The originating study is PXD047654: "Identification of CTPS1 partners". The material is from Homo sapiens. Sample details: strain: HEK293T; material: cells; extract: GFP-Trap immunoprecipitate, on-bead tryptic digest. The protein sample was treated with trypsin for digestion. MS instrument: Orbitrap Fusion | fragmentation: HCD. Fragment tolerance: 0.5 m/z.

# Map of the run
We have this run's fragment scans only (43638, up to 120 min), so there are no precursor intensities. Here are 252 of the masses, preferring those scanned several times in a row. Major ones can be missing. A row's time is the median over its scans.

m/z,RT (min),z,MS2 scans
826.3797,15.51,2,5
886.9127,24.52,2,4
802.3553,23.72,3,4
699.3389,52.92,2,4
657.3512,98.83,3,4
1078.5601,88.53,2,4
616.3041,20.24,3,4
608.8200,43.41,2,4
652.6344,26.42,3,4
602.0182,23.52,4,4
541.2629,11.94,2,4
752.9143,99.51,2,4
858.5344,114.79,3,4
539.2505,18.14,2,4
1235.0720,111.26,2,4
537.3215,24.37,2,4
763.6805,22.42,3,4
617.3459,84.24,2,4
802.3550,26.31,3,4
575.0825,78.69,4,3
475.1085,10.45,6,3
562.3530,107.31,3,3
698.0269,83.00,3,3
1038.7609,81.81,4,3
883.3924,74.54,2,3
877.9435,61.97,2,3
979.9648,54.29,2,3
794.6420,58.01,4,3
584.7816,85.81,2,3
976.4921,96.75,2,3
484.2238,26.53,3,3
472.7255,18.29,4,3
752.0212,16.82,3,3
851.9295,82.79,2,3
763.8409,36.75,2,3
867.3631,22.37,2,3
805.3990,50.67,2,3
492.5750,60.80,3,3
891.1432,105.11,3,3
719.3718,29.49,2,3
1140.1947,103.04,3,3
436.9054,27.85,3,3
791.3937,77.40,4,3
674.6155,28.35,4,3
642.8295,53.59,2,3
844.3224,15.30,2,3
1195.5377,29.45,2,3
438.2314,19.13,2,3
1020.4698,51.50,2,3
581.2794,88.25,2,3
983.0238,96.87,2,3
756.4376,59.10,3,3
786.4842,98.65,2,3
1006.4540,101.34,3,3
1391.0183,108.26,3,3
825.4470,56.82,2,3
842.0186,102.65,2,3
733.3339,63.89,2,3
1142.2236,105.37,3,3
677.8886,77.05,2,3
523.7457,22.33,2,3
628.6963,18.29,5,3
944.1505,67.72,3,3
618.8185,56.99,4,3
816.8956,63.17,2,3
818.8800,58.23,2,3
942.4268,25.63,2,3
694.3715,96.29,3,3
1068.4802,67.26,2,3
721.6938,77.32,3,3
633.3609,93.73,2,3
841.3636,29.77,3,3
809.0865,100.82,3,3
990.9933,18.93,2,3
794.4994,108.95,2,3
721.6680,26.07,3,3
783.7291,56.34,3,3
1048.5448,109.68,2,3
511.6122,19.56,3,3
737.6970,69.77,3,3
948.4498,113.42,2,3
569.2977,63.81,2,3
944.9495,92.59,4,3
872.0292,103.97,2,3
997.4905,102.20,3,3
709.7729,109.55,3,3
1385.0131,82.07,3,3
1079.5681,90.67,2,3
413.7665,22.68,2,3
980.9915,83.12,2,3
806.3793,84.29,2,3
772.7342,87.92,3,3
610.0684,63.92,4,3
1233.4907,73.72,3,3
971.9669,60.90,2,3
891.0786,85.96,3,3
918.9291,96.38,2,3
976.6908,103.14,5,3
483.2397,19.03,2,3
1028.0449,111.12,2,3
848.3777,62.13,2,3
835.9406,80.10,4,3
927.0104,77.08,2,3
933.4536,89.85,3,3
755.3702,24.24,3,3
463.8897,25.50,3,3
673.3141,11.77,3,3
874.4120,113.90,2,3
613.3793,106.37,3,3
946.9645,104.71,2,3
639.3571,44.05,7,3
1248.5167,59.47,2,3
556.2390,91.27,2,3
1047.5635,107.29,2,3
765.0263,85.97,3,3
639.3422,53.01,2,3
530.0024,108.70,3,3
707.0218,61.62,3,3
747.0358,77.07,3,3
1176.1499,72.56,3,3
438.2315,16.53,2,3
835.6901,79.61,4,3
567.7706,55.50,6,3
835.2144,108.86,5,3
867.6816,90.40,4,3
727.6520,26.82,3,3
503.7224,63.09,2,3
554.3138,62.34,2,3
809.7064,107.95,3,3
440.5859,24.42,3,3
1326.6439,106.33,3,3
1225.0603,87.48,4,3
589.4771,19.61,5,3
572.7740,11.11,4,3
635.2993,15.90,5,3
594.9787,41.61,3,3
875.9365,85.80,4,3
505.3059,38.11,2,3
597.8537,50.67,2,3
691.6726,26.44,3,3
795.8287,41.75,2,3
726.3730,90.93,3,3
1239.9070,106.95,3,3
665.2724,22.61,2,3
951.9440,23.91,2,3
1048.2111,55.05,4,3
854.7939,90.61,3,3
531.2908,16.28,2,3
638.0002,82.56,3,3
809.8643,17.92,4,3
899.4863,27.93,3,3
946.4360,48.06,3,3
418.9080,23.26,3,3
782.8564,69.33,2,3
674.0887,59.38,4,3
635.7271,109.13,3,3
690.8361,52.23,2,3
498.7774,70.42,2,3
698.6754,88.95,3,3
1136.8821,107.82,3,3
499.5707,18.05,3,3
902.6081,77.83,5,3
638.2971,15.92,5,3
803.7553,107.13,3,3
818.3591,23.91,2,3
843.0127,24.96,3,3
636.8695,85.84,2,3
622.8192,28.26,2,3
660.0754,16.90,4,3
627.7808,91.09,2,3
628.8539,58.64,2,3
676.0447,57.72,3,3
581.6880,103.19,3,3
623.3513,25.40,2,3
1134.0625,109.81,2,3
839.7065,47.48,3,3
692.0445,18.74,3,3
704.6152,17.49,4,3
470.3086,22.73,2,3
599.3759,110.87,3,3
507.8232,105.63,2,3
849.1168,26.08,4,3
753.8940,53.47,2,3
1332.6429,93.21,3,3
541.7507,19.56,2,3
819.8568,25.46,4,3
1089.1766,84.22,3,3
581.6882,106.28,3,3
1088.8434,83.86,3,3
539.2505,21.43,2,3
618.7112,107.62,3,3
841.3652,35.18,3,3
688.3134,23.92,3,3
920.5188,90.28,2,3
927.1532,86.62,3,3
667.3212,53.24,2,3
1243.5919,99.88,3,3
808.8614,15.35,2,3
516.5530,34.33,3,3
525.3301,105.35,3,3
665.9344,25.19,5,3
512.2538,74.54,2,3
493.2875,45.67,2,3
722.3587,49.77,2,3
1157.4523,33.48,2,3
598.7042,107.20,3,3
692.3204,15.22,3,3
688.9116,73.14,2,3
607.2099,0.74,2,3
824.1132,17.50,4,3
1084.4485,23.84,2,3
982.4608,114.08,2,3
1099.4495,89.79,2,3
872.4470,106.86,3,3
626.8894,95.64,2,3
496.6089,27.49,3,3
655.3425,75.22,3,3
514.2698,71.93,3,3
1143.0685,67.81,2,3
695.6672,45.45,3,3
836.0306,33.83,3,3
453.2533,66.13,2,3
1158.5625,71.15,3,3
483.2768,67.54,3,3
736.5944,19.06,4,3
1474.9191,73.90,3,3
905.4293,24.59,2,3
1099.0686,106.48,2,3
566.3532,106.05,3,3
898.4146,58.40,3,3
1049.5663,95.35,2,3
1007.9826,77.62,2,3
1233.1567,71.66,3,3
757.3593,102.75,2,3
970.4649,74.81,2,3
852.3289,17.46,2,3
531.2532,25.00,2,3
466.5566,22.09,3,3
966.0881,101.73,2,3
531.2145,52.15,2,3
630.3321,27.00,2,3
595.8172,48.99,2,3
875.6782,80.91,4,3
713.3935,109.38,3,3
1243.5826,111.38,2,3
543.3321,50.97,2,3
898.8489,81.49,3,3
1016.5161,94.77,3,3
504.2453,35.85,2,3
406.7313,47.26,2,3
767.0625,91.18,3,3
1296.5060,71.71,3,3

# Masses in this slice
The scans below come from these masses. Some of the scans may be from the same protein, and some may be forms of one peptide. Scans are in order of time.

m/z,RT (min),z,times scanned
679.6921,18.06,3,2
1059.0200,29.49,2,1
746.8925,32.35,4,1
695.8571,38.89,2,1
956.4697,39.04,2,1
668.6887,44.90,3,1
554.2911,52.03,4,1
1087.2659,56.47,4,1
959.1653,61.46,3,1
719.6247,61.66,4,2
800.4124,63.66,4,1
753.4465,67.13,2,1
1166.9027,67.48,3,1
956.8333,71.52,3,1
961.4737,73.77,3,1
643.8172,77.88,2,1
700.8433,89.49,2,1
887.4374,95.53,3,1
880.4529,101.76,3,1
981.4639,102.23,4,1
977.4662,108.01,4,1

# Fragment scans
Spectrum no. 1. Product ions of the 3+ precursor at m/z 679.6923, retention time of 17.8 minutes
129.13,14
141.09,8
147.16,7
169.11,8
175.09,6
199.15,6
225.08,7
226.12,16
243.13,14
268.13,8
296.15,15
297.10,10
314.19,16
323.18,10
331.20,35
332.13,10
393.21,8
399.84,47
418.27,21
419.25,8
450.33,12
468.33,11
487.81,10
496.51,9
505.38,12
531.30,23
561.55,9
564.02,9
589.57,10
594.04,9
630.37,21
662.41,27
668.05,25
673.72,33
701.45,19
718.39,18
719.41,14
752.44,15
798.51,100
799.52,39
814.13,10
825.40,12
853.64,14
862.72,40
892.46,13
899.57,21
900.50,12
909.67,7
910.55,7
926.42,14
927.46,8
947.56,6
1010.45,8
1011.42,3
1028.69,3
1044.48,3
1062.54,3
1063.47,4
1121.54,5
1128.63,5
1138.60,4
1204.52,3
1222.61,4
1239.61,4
Peptide: QNAPPKGTDTQTPAVLSPSK [99%]
Protein: 28S rRNA (cytosine(4447)-C(5))-methyltransferase (NOP2, P46087)
Interpreted peaks:
y1-H2O 129.13
y1 147.16
b2-H2O 225.08
b2-NH3 226.12
b2 243.13
b3-H2O 296.15
b3 314.19
y3 331.20
b4-H2O 393.21
y8++ 399.84
y4 418.27
y4 iso1 419.25
y9++ 450.33
y5 531.30
y6 630.37
precursor-H2O+++ 673.72
y7 701.45
y8 798.51
y8 iso1 799.52
y16++ 814.13
y17++ 862.72
b9-NH3 892.46
y9 899.57
y9 iso1 900.50
b10 1010.45
b10 iso1 1011.42
b11-NH3 1121.54
y11 1128.63
b11 1138.60
b12-NH3 1222.61
b12 1239.61

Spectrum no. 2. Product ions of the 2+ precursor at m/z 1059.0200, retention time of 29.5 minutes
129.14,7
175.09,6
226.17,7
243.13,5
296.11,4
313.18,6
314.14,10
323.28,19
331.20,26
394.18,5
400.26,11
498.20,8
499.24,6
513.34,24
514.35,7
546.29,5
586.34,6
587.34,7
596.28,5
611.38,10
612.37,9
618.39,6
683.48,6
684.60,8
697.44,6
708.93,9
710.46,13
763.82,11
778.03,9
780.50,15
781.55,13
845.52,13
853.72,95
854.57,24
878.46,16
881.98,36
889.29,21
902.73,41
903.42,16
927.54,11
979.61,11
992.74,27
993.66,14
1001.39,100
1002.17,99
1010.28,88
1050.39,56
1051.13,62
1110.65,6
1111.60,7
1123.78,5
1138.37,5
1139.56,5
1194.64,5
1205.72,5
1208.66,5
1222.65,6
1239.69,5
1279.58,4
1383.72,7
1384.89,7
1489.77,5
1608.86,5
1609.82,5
Relative to scan 1, this peptide measures about 79.97 Da heavier. Shared peaks include scan 1's b2, b3, b12 and y3. Moved by the same mass: scan 1's y4 to 498.20, y5 to 611.38, y6 to 710.46, y8 to 878.46, y9 to 979.61.
Peptide: QNAPPKGTDTQTPAVLS[Phospho]PSK [99%]
Protein: 28S rRNA (cytosine(4447)-C(5))-methyltransferase (NOP2, P46087)
Interpreted peaks:
y1-H2O 129.14
b2-NH3 226.17
b2 243.13
b3-H2O 296.11
y3-H2O 313.18
b3 314.14
y3 331.20
b4-NH3 394.18
y4-H3PO4 400.26
y4 498.20
y5-H3PO4 513.34
y5-H3PO4 iso1 514.35
y5 611.38
b6-H2O 618.39
y7-H3PO4 683.48
y6 710.46
y8-H3PO4 780.50
y17-H3PO4++ 853.72
y8 878.46
y18-H3PO4++ 889.29
y17++ 902.73
y9 979.61
b10-H2O 992.74
b10-H2O iso1 993.66
precursor-H3PO4++ 1010.28
precursor-H2O++ 1050.39
y11 1208.66
b12-NH3 1222.65
b12 1239.69
y14-H3PO4 1383.72
y14-H3PO4 iso1 1384.89
b15-NH3 1489.77
y16-H3PO4 1608.86

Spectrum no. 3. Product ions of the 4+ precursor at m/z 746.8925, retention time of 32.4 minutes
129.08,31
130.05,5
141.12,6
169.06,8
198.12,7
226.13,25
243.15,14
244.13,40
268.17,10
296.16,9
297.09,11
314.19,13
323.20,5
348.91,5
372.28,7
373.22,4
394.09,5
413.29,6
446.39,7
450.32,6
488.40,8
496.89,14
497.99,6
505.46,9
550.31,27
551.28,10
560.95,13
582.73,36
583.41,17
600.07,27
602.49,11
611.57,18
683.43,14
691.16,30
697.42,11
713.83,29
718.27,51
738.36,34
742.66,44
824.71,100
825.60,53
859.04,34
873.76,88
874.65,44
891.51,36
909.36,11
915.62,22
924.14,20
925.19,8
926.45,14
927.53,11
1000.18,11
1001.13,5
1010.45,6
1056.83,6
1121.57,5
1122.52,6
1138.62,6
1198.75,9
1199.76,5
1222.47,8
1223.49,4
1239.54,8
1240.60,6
Against scan 2, this peptide measures about 867.52 Da heavier. The peaks in common include that scan's b2, b3 and b12. Moved by the same mass: that scan's y3 to 1198.75 (y11 here).
Peptide: QNAPPKGTDTQTPAVLS[Phospho]PSKTQATLKPK [95%]
Protein: 28S rRNA (cytosine(4447)-C(5))-methyltransferase (NOP2, P46087)
Interpreted peaks:
y1-H2O 129.08
b2-NH3 or y2-H2O 226.13
b2 243.15
y2 244.13
b3-H2O 296.16
b3-NH3 297.09
b3 314.19
y3 372.28
b4-NH3 394.09
y15+++ or y16-H3PO4+++ 550.31
y16+++ 582.73
y11++ 600.07
y12++ 683.43
y13-H3PO4++ 691.16
precursor-H2O++++ 742.66
y16-H3PO4++ or y15++ 824.71
y24+++ 859.04
y16++ 873.76
y25+++ or b9-H2O 891.51
b9 909.36
y17++ 924.14
b10 1010.45
b11-NH3 1121.57
b11 1138.62
y11 1198.75
y11 iso1 1199.76
b12-NH3 1222.47
b12-NH3 iso1 1223.49
b12 1239.54
b12 iso1 1240.60

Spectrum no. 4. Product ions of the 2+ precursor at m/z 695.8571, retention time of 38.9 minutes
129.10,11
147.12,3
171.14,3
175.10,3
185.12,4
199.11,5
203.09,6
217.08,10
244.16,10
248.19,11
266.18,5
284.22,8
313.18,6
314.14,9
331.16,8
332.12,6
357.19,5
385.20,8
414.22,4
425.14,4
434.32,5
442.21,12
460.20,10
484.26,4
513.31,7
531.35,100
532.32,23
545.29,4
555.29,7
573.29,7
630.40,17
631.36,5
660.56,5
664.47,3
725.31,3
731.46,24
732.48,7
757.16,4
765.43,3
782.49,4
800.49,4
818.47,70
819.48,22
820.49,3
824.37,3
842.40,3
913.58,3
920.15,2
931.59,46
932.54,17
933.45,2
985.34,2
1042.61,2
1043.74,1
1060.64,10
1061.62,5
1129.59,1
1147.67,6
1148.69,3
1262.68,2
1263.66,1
Peptide: GADSELSTVPSVTK [99%]
Protein: 28S rRNA (cytosine(4447)-C(5))-methyltransferase (NOP2, P46087)
Interpreted peaks:
b2 129.10
y1 147.12
b3 244.16
y2 248.19
b4-H2O 313.18
b4-NH3 314.14
b4 331.16
y4 434.32
b5-H2O 442.21
b5 460.20
y5-H2O 513.31
y5 531.35
y5 iso1 532.32
a6 545.29
b6-H2O 555.29
b6 573.29
y6 630.40
y6 iso1 631.36
y7 731.46
y7 iso1 732.48
y8-H2O 800.49
y8 818.47
y8 iso1 819.48
b9-H2O 842.40
y9-H2O 913.58
y9 931.59
y9 iso1 932.54
y10-H2O 1042.61
y10 1060.64
y10 iso1 1061.62
y11-H2O 1129.59
y11 1147.67
y11 iso1 1148.69
y12 1262.68
y12 iso1 1263.66

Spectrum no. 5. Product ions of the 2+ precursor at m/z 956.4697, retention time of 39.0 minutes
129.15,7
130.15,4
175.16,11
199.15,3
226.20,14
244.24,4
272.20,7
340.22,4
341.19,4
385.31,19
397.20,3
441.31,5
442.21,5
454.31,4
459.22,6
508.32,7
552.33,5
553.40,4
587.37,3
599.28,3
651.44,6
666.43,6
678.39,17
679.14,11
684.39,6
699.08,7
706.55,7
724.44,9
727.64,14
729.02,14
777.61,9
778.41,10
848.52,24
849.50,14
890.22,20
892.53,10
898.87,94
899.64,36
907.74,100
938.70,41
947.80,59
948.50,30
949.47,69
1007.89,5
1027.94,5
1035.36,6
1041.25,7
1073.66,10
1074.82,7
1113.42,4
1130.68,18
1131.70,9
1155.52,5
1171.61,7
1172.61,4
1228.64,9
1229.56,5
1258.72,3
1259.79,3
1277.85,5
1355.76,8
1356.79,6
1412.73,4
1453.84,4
Peptide: QNDTPKGPQPPTVS[Phospho]PIR [98%]
Protein: 28S rRNA (cytosine(4447)-C(5))-methyltransferase (NOP2, P46087)
Interpreted peaks:
y1 175.16
b2-NH3 226.20
b3-H2O 340.22
b3-NH3 341.19
y3 385.31
b4-H2O 441.31
b4-NH3 442.21
y4-H3PO4 454.31
b4 459.22
y4 552.33
y5 651.44
b6-H2O 666.43
y13-H3PO4++ 678.39
b6 684.39
b7-NH3 724.44
y13++ 727.64
y14-H3PO4++ 729.02
y8-H3PO4 848.52
y16++ 892.53
precursor-H3PO4++ 907.74
precursor-H2O++ 947.80
b9-H2O 948.50
b9-NH3 949.47
y10-H3PO4 1073.66
y10-H3PO4 iso1 1074.82
y11-H3PO4 1130.68
y11-H3PO4 iso1 1131.70
y10 1171.61
y10 iso1 1172.61
y11 1228.64
y11 iso1 1229.56
y12-H3PO4 1258.72
y13-H3PO4 1355.76
y13 1453.84

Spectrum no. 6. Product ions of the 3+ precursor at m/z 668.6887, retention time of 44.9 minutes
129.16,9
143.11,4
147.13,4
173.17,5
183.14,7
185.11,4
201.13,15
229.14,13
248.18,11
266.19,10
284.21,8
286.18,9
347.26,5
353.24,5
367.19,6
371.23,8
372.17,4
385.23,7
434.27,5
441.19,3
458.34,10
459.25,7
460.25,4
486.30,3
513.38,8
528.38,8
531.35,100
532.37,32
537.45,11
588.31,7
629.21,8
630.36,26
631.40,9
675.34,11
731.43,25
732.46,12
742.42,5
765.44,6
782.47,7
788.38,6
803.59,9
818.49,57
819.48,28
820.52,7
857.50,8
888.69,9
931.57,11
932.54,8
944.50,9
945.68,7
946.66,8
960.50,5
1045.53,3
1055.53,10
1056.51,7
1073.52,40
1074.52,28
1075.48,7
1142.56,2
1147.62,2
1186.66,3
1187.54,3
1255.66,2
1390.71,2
Against scan 4, this peptide measures about 613.34 Da heavier. The peaks in common include that scan's y2, y4, y5, y6, y7, y8, y9 and y11. Shifted by that mass: that scan's b2 to 742.42 (b8 here), b3 to 857.50 (b9 here), b4 to 944.50 (b10 here), b5 to 1073.52 (b11 here), b6 to 1186.66 (b12 here).
Peptide: LN[Deamidated]GISKGADSELSTVPSVTK [98%]
Protein: 28S rRNA (cytosine(4447)-C(5))-methyltransferase (NOP2, P46087)
Interpreted peaks:
y1-H2O 129.16
y1 147.13
a2 201.13
b2 229.14
y2 248.18
y5++ 266.19
b3 286.18
y3 347.26
a4 371.23
y4 434.27
a5 458.34
b5 486.30
y5-H2O 513.38
b11-H2O++ 528.38
y5 531.35
y5 iso1 532.37
b11++ 537.45
y6 630.36
y6 iso1 631.40
y7 731.43
y7 iso1 732.46
b8 742.42
y16++ 803.59
y8 818.49
y8 iso1 819.48
b9 857.50
y18++ 888.69
y9 931.57
y9 iso1 932.54
b10 944.50
b11-H2O 1055.53
b11 1073.52
b11 iso1 1074.52
y11 1147.62
b12 1186.66
b12 iso1 1187.54
b13-H2O 1255.66
y14 1390.71

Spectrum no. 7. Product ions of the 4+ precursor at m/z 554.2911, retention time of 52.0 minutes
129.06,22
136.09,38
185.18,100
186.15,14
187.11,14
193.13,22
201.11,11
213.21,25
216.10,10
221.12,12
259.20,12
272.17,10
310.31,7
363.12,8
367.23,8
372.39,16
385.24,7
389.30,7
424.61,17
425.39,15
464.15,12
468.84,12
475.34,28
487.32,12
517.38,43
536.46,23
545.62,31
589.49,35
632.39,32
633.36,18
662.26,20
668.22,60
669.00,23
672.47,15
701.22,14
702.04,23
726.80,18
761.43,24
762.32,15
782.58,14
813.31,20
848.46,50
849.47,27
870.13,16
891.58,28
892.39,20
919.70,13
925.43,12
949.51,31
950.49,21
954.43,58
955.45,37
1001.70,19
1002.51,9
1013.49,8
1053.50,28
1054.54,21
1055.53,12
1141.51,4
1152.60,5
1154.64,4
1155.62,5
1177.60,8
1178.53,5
Peptide: LVGYTVRFDDVTSEDTRIK [99%]
Protein: ATP-dependent RNA helicase DHX33 (DHX33, Q9H6R0)
Interpreted peaks:
y1-H2O 129.06
immonium Y 136.09
a2 185.18
b2 213.21
y4++ 259.20
b8++ 468.84
y8++ 475.34
y4 517.38
y5 632.39
y17+++ 668.22
y18+++ 701.22
y6 761.43
y6 iso1 762.32
y13-H2O++ 782.58
y7 848.46
y8 949.51
y8 iso1 950.49
y17++ 1001.70

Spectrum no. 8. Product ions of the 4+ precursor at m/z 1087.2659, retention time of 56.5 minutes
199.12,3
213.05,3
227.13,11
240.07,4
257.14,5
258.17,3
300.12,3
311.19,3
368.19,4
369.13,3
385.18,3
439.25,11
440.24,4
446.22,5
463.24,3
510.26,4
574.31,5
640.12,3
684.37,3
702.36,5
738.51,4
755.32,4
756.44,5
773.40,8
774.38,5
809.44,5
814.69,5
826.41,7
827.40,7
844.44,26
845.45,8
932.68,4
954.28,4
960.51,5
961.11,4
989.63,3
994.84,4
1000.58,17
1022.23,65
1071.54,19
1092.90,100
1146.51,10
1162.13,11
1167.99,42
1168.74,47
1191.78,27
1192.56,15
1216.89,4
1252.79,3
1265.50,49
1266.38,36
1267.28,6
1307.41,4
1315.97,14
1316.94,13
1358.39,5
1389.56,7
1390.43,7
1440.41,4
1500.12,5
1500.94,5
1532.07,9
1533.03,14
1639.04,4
Peptide: STEQQQAAPEPDPSTM[Oxidation]TPQEQQQYWYRQHLLSLQQR via the M+2 peak [25%] / STEQQQAAPEPDPSTM[Oxidation]TPQEQQQ[Deamidated]YWYRQHLLSLQQR via the M+1 peak [25%] / STEQQQAAPEPDPSTM[Oxidation]TPQEQQQYWYRQ[Deamidated]HLLSLQQR via the M+1 peak [20%] / STEQQQAAPEPDPSTM[Oxidation]TPQEQQQYWYRQHLLSLQQ[Deamidated]R via the M+1 peak [10%]
The extra dalton could be deamidation or an isotope peak.
Protein: YLP motif-containing protein 1 (YLPM1, P49750), if the peptide is right
Interpreted peaks (first sequence):
b3-H2O 300.12
b4 446.22
b5 574.31
y10++ 640.12
b6-H2O 684.37
b6 702.36
b7-H2O 755.32
b7-NH3 756.44
b7 773.40
b7 iso1 774.38
y12++ 814.69
b8-H2O 826.41
b8-NH3 827.40
b8 844.44
b8 iso1 845.45
y28+++ 1167.99
y18++ 1216.89
y19++ 1265.50
y20++ 1315.97
y21++ 1389.56
y24++ 1532.07

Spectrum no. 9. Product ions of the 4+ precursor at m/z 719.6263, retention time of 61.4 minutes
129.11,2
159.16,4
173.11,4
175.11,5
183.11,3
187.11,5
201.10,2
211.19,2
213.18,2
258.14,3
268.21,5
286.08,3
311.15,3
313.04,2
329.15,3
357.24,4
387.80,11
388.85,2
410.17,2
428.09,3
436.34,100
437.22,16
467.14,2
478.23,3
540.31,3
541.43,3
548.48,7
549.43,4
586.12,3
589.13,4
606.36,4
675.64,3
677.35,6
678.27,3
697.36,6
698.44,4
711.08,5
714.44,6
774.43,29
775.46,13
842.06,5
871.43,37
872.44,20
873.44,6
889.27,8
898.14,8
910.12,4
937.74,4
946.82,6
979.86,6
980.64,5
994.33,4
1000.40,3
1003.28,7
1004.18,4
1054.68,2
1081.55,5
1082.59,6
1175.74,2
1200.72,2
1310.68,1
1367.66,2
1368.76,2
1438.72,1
Peptide: VSVAAGSEEDHKLGTLSLPLPPAQTSDR [90%]
Protein: DNA-directed RNA polymerase I subunit RPA49 (POLR1E, Q9GZS1)
Interpreted peaks:
a2 159.16
y1 175.11
b2 187.11
a3 258.14
b3-H2O 268.21
b3 286.08
b4 357.24
y7++ 387.80
y8++ 436.34
y4 478.23
y5 606.36
y6 677.35
y6 iso1 678.27
y7 774.43
y7 iso1 775.46
y8 871.43
y8 iso1 872.44
b18++ 898.14
b20++ 1003.28
y10 1081.55
b11 1082.59

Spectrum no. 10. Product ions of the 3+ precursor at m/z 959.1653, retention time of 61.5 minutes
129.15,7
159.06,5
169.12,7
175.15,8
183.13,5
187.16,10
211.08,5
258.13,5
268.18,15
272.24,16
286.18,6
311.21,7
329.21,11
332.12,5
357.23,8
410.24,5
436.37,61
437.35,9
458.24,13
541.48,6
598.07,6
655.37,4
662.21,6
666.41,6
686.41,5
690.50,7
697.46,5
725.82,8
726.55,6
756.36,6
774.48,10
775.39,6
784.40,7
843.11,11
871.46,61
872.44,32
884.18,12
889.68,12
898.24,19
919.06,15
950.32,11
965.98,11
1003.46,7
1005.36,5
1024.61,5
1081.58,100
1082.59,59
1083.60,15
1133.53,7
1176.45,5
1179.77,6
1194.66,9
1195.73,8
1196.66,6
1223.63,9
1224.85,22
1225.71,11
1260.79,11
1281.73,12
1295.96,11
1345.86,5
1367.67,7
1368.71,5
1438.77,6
Same neutral mass as scan 9, at another charge and at about the same time. The peaks in common include scan 9's b3, b4, b18++, y1, y7, y8, y8++ and y10.
Peptide: VSVAAGSEEDHKLGTLSLPLPPAQTSDR [99%]
Protein: DNA-directed RNA polymerase I subunit RPA49 (POLR1E, Q9GZS1)
Interpreted peaks:
b2-H2O 169.12
y1 175.15
b2 187.16
b3-H2O 268.18
y2-H2O 272.24
b3 286.18
a4 329.21
b4 357.23
b5-H2O 410.24
y8++ 436.37
y10++ 541.48
y20+++ 725.82
y7-H2O 756.36
y7 774.48
y7 iso1 775.39
y8 871.46
y8 iso1 872.44
b18++ 898.24
y18++ 965.98
y10 1081.58
y11 1194.66
y11 iso1 1195.73
y23++ 1224.85
y12 1281.73
y25++ 1295.96

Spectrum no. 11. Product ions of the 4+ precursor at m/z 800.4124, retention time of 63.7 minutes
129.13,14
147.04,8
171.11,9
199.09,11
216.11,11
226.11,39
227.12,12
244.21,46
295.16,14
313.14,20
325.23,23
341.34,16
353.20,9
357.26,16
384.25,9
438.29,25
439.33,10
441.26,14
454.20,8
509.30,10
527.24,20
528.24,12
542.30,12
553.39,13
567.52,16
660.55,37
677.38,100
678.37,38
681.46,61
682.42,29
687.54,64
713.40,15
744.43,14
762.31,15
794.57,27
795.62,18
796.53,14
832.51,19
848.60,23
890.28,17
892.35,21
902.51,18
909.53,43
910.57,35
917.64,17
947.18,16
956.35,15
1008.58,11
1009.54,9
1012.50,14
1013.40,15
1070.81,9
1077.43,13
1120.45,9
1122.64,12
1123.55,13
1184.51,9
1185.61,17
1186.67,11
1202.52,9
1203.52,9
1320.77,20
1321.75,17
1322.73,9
Peptide: KFSNSIPQSQTGNSETATPTNVDLPQVIPK [90%]
Protein: 28S rRNA (cytosine(4447)-C(5))-methyltransferase (NOP2, P46087)
Interpreted peaks:
y1-H2O 129.13
y1 147.04
y2-H2O 226.11
y2 244.21
y6++ 341.34
y3 357.26
y4-H2O 438.29
b6 677.38
b6 iso1 678.37
y6 681.46
y6 iso1 682.42
y7 794.57
b8 902.51
y8 909.53
y9 1008.58
y10 1122.64
y12 1320.77
y12 iso1 1321.75

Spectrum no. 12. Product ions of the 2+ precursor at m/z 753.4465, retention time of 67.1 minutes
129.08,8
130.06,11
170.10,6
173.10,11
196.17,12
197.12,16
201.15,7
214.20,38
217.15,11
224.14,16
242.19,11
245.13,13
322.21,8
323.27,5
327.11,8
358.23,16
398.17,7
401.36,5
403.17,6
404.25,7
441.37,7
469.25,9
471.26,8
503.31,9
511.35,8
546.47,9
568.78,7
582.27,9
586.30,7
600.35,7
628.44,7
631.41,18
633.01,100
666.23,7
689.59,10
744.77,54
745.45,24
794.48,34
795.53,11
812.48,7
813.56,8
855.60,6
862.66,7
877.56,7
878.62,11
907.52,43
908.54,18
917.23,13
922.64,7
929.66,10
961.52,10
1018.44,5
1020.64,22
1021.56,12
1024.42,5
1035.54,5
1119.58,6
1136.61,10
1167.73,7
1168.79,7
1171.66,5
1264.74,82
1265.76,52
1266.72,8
Peptide: QLPFLLYQVTRK [99%]
Protein: Probable proline--tRNA ligase, mitochondrial (PARS2, Q7L3T8)
Interpreted peaks:
y1-H2O 129.08
y1-NH3 130.06
a2 214.20
b2-H2O 224.14
b2 242.19
b3-NH3 322.21
y3 404.25
b4-NH3 469.25
y4 503.31
b5-NH3 582.27
y5 631.41
y10++ 633.01
y11++ 689.59
precursor-H2O++ 744.77
y6 794.48
y6 iso1 795.53
y7 907.52
y7 iso1 908.54
y8 1020.64
y8 iso1 1021.56
y9 1167.73
y10 1264.74
y10 iso1 1265.76

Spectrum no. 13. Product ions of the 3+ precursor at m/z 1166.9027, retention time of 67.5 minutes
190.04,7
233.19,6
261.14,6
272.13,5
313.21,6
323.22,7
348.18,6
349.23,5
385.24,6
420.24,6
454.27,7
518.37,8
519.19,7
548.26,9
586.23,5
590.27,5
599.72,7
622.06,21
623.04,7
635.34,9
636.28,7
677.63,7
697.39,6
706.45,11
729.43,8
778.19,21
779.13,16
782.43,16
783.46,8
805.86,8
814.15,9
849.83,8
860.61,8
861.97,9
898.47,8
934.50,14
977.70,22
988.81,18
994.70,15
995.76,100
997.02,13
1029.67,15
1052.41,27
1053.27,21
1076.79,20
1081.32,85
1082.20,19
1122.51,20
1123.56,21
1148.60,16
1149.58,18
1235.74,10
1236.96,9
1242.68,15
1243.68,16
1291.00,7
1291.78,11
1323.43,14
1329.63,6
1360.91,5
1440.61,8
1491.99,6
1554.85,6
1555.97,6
Peptide: SALPYSSFSSDQGLGESSAAPSQPITAVKDM[Oxidation]PVR via the M+2 peak [80%] / SALPYSSFSSDQGLGESSAAPSQ[Deamidated]PITAVKDM[Oxidation]PVR via the M+1 peak [5%]
The extra dalton could be deamidation or an isotope peak.
Protein: YLP motif-containing protein 1 (YLPM1, P49750)
Interpreted peaks (first sequence):
b3 272.13
y4 518.37
y11++ 622.06
b7 706.45
y13++ 729.43
y14++ 778.19
y7 860.61
y21-H2O++ 1076.79
y24++ 1235.74
y11 1242.68
b14 1440.61
y14 1554.85

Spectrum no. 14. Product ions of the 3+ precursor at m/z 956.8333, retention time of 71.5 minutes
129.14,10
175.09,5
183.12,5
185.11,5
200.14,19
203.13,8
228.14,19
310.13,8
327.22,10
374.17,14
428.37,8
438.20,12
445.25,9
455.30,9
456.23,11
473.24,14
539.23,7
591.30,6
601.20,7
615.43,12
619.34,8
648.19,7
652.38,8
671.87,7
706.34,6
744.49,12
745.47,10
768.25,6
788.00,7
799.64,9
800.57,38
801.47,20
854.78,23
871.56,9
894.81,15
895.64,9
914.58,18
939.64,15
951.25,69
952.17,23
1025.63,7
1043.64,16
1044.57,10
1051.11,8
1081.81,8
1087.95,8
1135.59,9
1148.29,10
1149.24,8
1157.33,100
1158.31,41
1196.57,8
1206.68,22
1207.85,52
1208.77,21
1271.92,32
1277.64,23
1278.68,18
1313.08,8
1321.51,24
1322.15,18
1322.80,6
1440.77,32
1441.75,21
Peptide: QVVQTPN[Deamidated]TVLSTPFRTPSNGAEGLTPR [35%] / QVVQTPNTVLSTPFRTPSN[Deamidated]GAEGLTPR [10%]
Positional isomers that this scan does not fully resolve.
Protein: Cell division cycle 5-like protein (CDC5L, Q99459), if the peptide is right
Interpreted peaks (first sequence):
y1 175.09
a2 200.14
b2 228.14
b3-NH3 310.13
b3 327.22
b4-NH3 438.20
b4 455.30
b5-NH3 539.23
b7 768.25
y8 or y15++ 800.57
y17++ 894.81
y9 914.58
y20++ 1051.11
b10 1081.81
y22-H2O++ 1148.29
y22++ 1157.33
y23++ 1207.85
y24++ 1271.92
y25++ 1321.51

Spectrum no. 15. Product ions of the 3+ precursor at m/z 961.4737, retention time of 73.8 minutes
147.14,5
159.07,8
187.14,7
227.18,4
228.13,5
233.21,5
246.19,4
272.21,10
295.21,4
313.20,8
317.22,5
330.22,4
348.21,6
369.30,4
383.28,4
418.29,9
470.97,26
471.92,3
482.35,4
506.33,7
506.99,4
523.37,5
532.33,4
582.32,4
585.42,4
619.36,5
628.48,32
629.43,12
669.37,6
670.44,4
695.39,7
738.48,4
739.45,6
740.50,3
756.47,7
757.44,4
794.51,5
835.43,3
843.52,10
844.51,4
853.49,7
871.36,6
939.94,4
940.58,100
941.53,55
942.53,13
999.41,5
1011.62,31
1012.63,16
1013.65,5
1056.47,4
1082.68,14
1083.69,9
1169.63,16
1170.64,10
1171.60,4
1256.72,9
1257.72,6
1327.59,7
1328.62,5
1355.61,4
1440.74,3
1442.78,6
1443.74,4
Peptide: SALPYSSFSSDQGLGESSAAPSQPITAVK [99%]
Protein: YLP motif-containing protein 1 (YLPM1, P49750)
Interpreted peaks:
y1 147.14
b2 159.07
y2 246.19
b3 272.21
y3 317.22
b4 369.30
y4 418.29
y9++ or b9++ 470.97
y10++ 506.33
b5 532.33
y12++ 585.42
b6 619.36
y6 628.48
y6 iso1 629.43
y7-H2O 738.48
y7-NH3 739.45
y7 756.47
y7 iso1 757.44
b8-H2O 835.43
y8 843.52
y8 iso1 844.51
b8 853.49
y9 940.58
y9 iso1 941.53
y10 1011.62
y10 iso1 1012.63
y11 1082.68
y11 iso1 1083.69
y12 1169.63
y12 iso1 1170.64
y13 1256.72
b13 1327.59
b13 iso1 1328.62
b14 1440.74
y15 1442.78
y15 iso1 1443.74

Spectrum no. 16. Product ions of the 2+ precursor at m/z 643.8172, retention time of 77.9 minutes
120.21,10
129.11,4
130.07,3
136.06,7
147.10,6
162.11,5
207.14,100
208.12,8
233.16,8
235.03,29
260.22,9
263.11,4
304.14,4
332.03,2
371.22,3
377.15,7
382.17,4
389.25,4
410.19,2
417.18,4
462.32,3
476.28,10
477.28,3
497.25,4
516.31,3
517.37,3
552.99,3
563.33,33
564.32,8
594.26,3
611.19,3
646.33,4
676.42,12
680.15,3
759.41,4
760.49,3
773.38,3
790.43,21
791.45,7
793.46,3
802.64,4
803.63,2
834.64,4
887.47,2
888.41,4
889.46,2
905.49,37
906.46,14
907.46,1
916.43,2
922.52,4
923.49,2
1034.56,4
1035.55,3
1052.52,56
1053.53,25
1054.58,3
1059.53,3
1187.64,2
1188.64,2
Peptide: SFFDNISSELK [99%]
Protein: Protein LSM14 homolog B (LSM14B, Q9BX40)
Interpreted peaks:
immonium F 120.21
y1-H2O 129.11
y1 147.10
a2 207.14
b2 235.03
y2 260.22
y3-H2O 371.22
b3 382.17
y3 389.25
y4 476.28
y4 iso1 477.28
b4 497.25
y5 563.33
y5 iso1 564.32
b5-NH3 594.26
b5 611.19
y6 676.42
y7-NH3 773.38
y7 790.43
y7 iso1 791.45
b7-H2O 793.46
y8-H2O 887.47
y8-NH3 888.41
y8-NH3 iso1 889.46
y8 905.49
y8 iso1 906.46
y9-H2O 1034.56
y9 1052.52
y9 iso1 1053.53

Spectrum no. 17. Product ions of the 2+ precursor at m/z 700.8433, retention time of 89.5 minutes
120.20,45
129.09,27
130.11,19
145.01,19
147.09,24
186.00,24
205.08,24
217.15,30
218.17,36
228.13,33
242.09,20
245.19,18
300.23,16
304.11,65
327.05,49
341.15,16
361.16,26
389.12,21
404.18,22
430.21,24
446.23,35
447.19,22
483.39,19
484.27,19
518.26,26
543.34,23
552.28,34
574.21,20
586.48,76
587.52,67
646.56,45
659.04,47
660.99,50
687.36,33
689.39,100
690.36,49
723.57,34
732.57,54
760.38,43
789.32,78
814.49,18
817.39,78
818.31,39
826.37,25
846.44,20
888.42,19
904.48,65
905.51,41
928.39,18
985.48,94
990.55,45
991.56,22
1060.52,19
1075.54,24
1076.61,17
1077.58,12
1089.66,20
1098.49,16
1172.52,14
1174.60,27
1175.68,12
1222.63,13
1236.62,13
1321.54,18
Peptide: no reliable match

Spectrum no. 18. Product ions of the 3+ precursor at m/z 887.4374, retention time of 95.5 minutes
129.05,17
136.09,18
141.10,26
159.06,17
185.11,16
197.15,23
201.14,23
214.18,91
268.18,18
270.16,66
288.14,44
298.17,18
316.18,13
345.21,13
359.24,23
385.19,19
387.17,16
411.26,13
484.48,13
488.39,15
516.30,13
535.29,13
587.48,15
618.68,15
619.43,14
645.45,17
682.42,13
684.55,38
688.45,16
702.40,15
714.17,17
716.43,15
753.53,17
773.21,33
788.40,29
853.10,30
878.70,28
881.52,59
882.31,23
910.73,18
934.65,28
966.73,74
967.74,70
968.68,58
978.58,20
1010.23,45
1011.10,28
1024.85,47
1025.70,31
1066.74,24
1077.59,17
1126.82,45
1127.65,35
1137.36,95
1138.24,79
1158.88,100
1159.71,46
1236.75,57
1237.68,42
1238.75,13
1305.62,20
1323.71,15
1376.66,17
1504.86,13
Peptide: VNMPSLSPAELWQATNRWDLM[Oxidation]GK [90%]
Protein: Probable proline--tRNA ligase, mitochondrial (PARS2, Q7L3T8)
Interpreted peaks:
y1-H2O 129.05
immonium W 159.06
b2-NH3 197.15
b2 214.18
b3 345.21
y20+++ 773.21
precursor-H2O+++ 881.52
y16++ 966.73
y17++ 1010.23
y18++ 1066.74
y20++ 1158.88

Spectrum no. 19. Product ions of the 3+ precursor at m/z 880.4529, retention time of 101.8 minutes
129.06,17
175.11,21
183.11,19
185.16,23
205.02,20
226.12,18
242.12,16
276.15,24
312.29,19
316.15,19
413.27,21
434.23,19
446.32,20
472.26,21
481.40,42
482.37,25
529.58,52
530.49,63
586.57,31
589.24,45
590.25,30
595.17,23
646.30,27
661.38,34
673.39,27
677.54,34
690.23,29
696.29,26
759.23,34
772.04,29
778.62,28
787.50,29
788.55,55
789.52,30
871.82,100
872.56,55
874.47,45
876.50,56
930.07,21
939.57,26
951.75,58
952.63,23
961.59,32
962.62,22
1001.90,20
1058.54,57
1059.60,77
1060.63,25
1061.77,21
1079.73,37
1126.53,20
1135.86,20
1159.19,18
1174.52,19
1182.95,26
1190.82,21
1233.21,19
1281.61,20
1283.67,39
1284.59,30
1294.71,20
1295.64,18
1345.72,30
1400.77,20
Peptide: GM[Oxidation]APYGPLAASSLLSQQYAASLGLEK [90%]
Protein: a variant or close relative of Protein LSM14 homolog B (LSM14B, Q9BX40)
Interpreted peaks:
b2 205.02
y2 or b3 276.15
y4 446.32
y6 646.30
b14++ 673.39
b7 690.23
b16-H2O++ 772.04
y8 788.55
y8 iso1 789.52
b9 874.47
y9 951.75
y9 iso1 952.63
y10 1079.73
b23++ 1126.53
y23++ or b24++ 1182.95
y12 1294.71
y12 iso1 1295.64
b14 1345.72

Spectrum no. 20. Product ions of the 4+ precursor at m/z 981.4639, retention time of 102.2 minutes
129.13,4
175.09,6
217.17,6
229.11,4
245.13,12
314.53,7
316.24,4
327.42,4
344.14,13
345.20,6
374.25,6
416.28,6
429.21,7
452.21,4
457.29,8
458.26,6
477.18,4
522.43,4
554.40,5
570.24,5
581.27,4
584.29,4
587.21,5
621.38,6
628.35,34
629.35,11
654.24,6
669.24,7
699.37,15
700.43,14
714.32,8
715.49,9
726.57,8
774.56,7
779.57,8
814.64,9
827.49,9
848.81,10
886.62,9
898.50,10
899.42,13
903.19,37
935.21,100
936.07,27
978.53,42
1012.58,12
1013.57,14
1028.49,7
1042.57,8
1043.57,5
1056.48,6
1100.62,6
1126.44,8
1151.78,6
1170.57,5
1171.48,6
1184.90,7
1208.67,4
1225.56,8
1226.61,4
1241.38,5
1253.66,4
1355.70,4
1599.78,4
Peptide: VEEADGGLQINVDEEPFVLPPAGEM[Oxidation]EQDAQAPDLQR [90%]
Protein: 28S rRNA (cytosine(4447)-C(5))-methyltransferase (NOP2, P46087)
Interpreted peaks:
y1 175.09
b2 229.11
y3 416.28
b4 429.21
y5 628.35
y5 iso1 629.35
y6 699.37
y7 827.49
y16++ 886.62
y8 898.50
b9 899.42
y17++ 935.21
b10 1012.58
y9 1013.57
b11 1126.44
b22-H2O++ 1151.78
b12-NH3 1208.67
b12 1225.56
b12 iso1 1226.61

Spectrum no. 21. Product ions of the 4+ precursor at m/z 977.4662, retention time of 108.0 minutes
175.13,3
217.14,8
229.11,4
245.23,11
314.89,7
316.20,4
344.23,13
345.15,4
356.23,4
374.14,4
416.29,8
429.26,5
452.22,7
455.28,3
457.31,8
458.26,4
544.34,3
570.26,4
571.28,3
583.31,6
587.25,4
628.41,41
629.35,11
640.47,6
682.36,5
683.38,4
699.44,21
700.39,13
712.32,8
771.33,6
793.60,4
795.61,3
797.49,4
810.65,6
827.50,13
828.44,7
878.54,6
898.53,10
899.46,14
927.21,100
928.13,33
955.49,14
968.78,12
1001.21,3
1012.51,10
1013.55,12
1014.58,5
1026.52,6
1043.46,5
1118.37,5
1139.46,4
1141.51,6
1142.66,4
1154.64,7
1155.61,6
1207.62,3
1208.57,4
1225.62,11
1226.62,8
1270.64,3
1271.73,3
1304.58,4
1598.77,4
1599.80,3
Relative to scan 20, the neutral mass is about 15.99 Da lighter. Recurring here: scan 20's b12, y1, y3, y5, y6, y7, y8 and y9. Moved by the same mass, divided by the ion's charge: that scan's y16++ to 878.54, y17++ to 927.21.
Peptide: VEEADGGLQINVDEEPFVLPPAGEMEQDAQAPDLQR [99%]
Protein: 28S rRNA (cytosine(4447)-C(5))-methyltransferase (NOP2, P46087)
Interpreted peaks:
y1 175.13
b2 229.11
y5++ 314.89
y3 416.29
b4 429.26
b5 544.34
b6-H2O 583.31
y5 628.41
y5 iso1 629.35
y6-NH3 682.36
y6 699.44
b8 771.33
y7 827.50
y7 iso1 828.44
y16++ 878.54
y8 898.53
b9 899.46
y17++ 927.21
b10 1012.51
y9 1013.55
y9 iso1 1014.58
y10 1141.51
y10 iso1 1142.66
b12-H2O 1207.62
b12-NH3 1208.57
b12 1225.62
b12 iso1 1226.62
y11 1270.64
y11 iso1 1271.73
b15 1598.77
b15 iso1 1599.80

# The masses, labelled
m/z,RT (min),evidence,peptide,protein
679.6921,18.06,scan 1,QNAPPKGTDTQTPAVLSPSK,NOP2
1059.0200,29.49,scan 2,QNAPPKGTDTQTPAVLS[Phospho]PSK,NOP2
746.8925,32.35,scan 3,QNAPPKGTDTQTPAVLS[Phospho]PSKTQATLKPK,NOP2
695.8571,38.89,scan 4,GADSELSTVPSVTK,NOP2
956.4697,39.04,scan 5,QNDTPKGPQPPTVS[Phospho]PIR,NOP2
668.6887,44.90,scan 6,LN[Deamidated]GISKGADSELSTVPSVTK,NOP2
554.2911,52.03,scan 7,LVGYTVRFDDVTSEDTRIK,DHX33
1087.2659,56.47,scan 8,STEQQQAAPEPDPSTM[Oxidation]TPQEQQQYWYRQHLLSLQQR via the M+2 peak (only a guess),"YLPM1, if the peptide is right"
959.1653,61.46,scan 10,VSVAAGSEEDHKLGTLSLPLPPAQTSDR,POLR1E
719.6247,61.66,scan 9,VSVAAGSEEDHKLGTLSLPLPPAQTSDR,POLR1E
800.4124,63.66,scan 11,KFSNSIPQSQTGNSETATPTNVDLPQVIPK,NOP2
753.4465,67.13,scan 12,QLPFLLYQVTRK,PARS2
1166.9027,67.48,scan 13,SALPYSSFSSDQGLGESSAAPSQPITAVKDM[Oxidation]PVR via the M+2 peak (uncertain),YLPM1
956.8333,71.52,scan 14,QVVQTPN[Deamidated]TVLSTPFRTPSNGAEGLTPR (only a guess),"CDC5L, if the peptide is right"
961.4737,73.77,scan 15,SALPYSSFSSDQGLGESSAAPSQPITAVK,YLPM1
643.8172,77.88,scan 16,SFFDNISSELK,LSM14B
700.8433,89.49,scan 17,unassigned,-
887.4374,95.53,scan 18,VNMPSLSPAELWQATNRWDLM[Oxidation]GK,PARS2
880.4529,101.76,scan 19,GM[Oxidation]APYGPLAASSLLSQQYAASLGLEK,a variant or close relative of LSM14B
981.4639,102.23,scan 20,VEEADGGLQINVDEEPFVLPPAGEM[Oxidation]EQDAQAPDLQR,NOP2
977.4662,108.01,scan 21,VEEADGGLQINVDEEPFVLPPAGEMEQDAQAPDLQR,NOP2

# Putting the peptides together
- Scans 1, 2, 3, 4, 5, 6, 11, 20 and 21: 7 peptides of 28S rRNA (cytosine(4447)-C(5))-methyltransferase (NOP2, P46087). These scans cover residues 203-238, 586-615, 650-669, 716-743 and 773-789 of its 812 residues.
- Scans 12 and 18: 2 peptides of Probable proline--tRNA ligase, mitochondrial (PARS2, Q7L3T8). These scans cover residues 117-139 and 176-187 of its 475 residues.
- Scans 13 and 15: 2 peptides of YLP motif-containing protein 1 (YLPM1, P49750). These scans cover residues 707-740 of its 2146 residues. Scan 8 may belong here too.
- Scans 16 and 19: 2 peptides of Protein LSM14 homolog B (LSM14B, Q9BX40) or of its close relatives.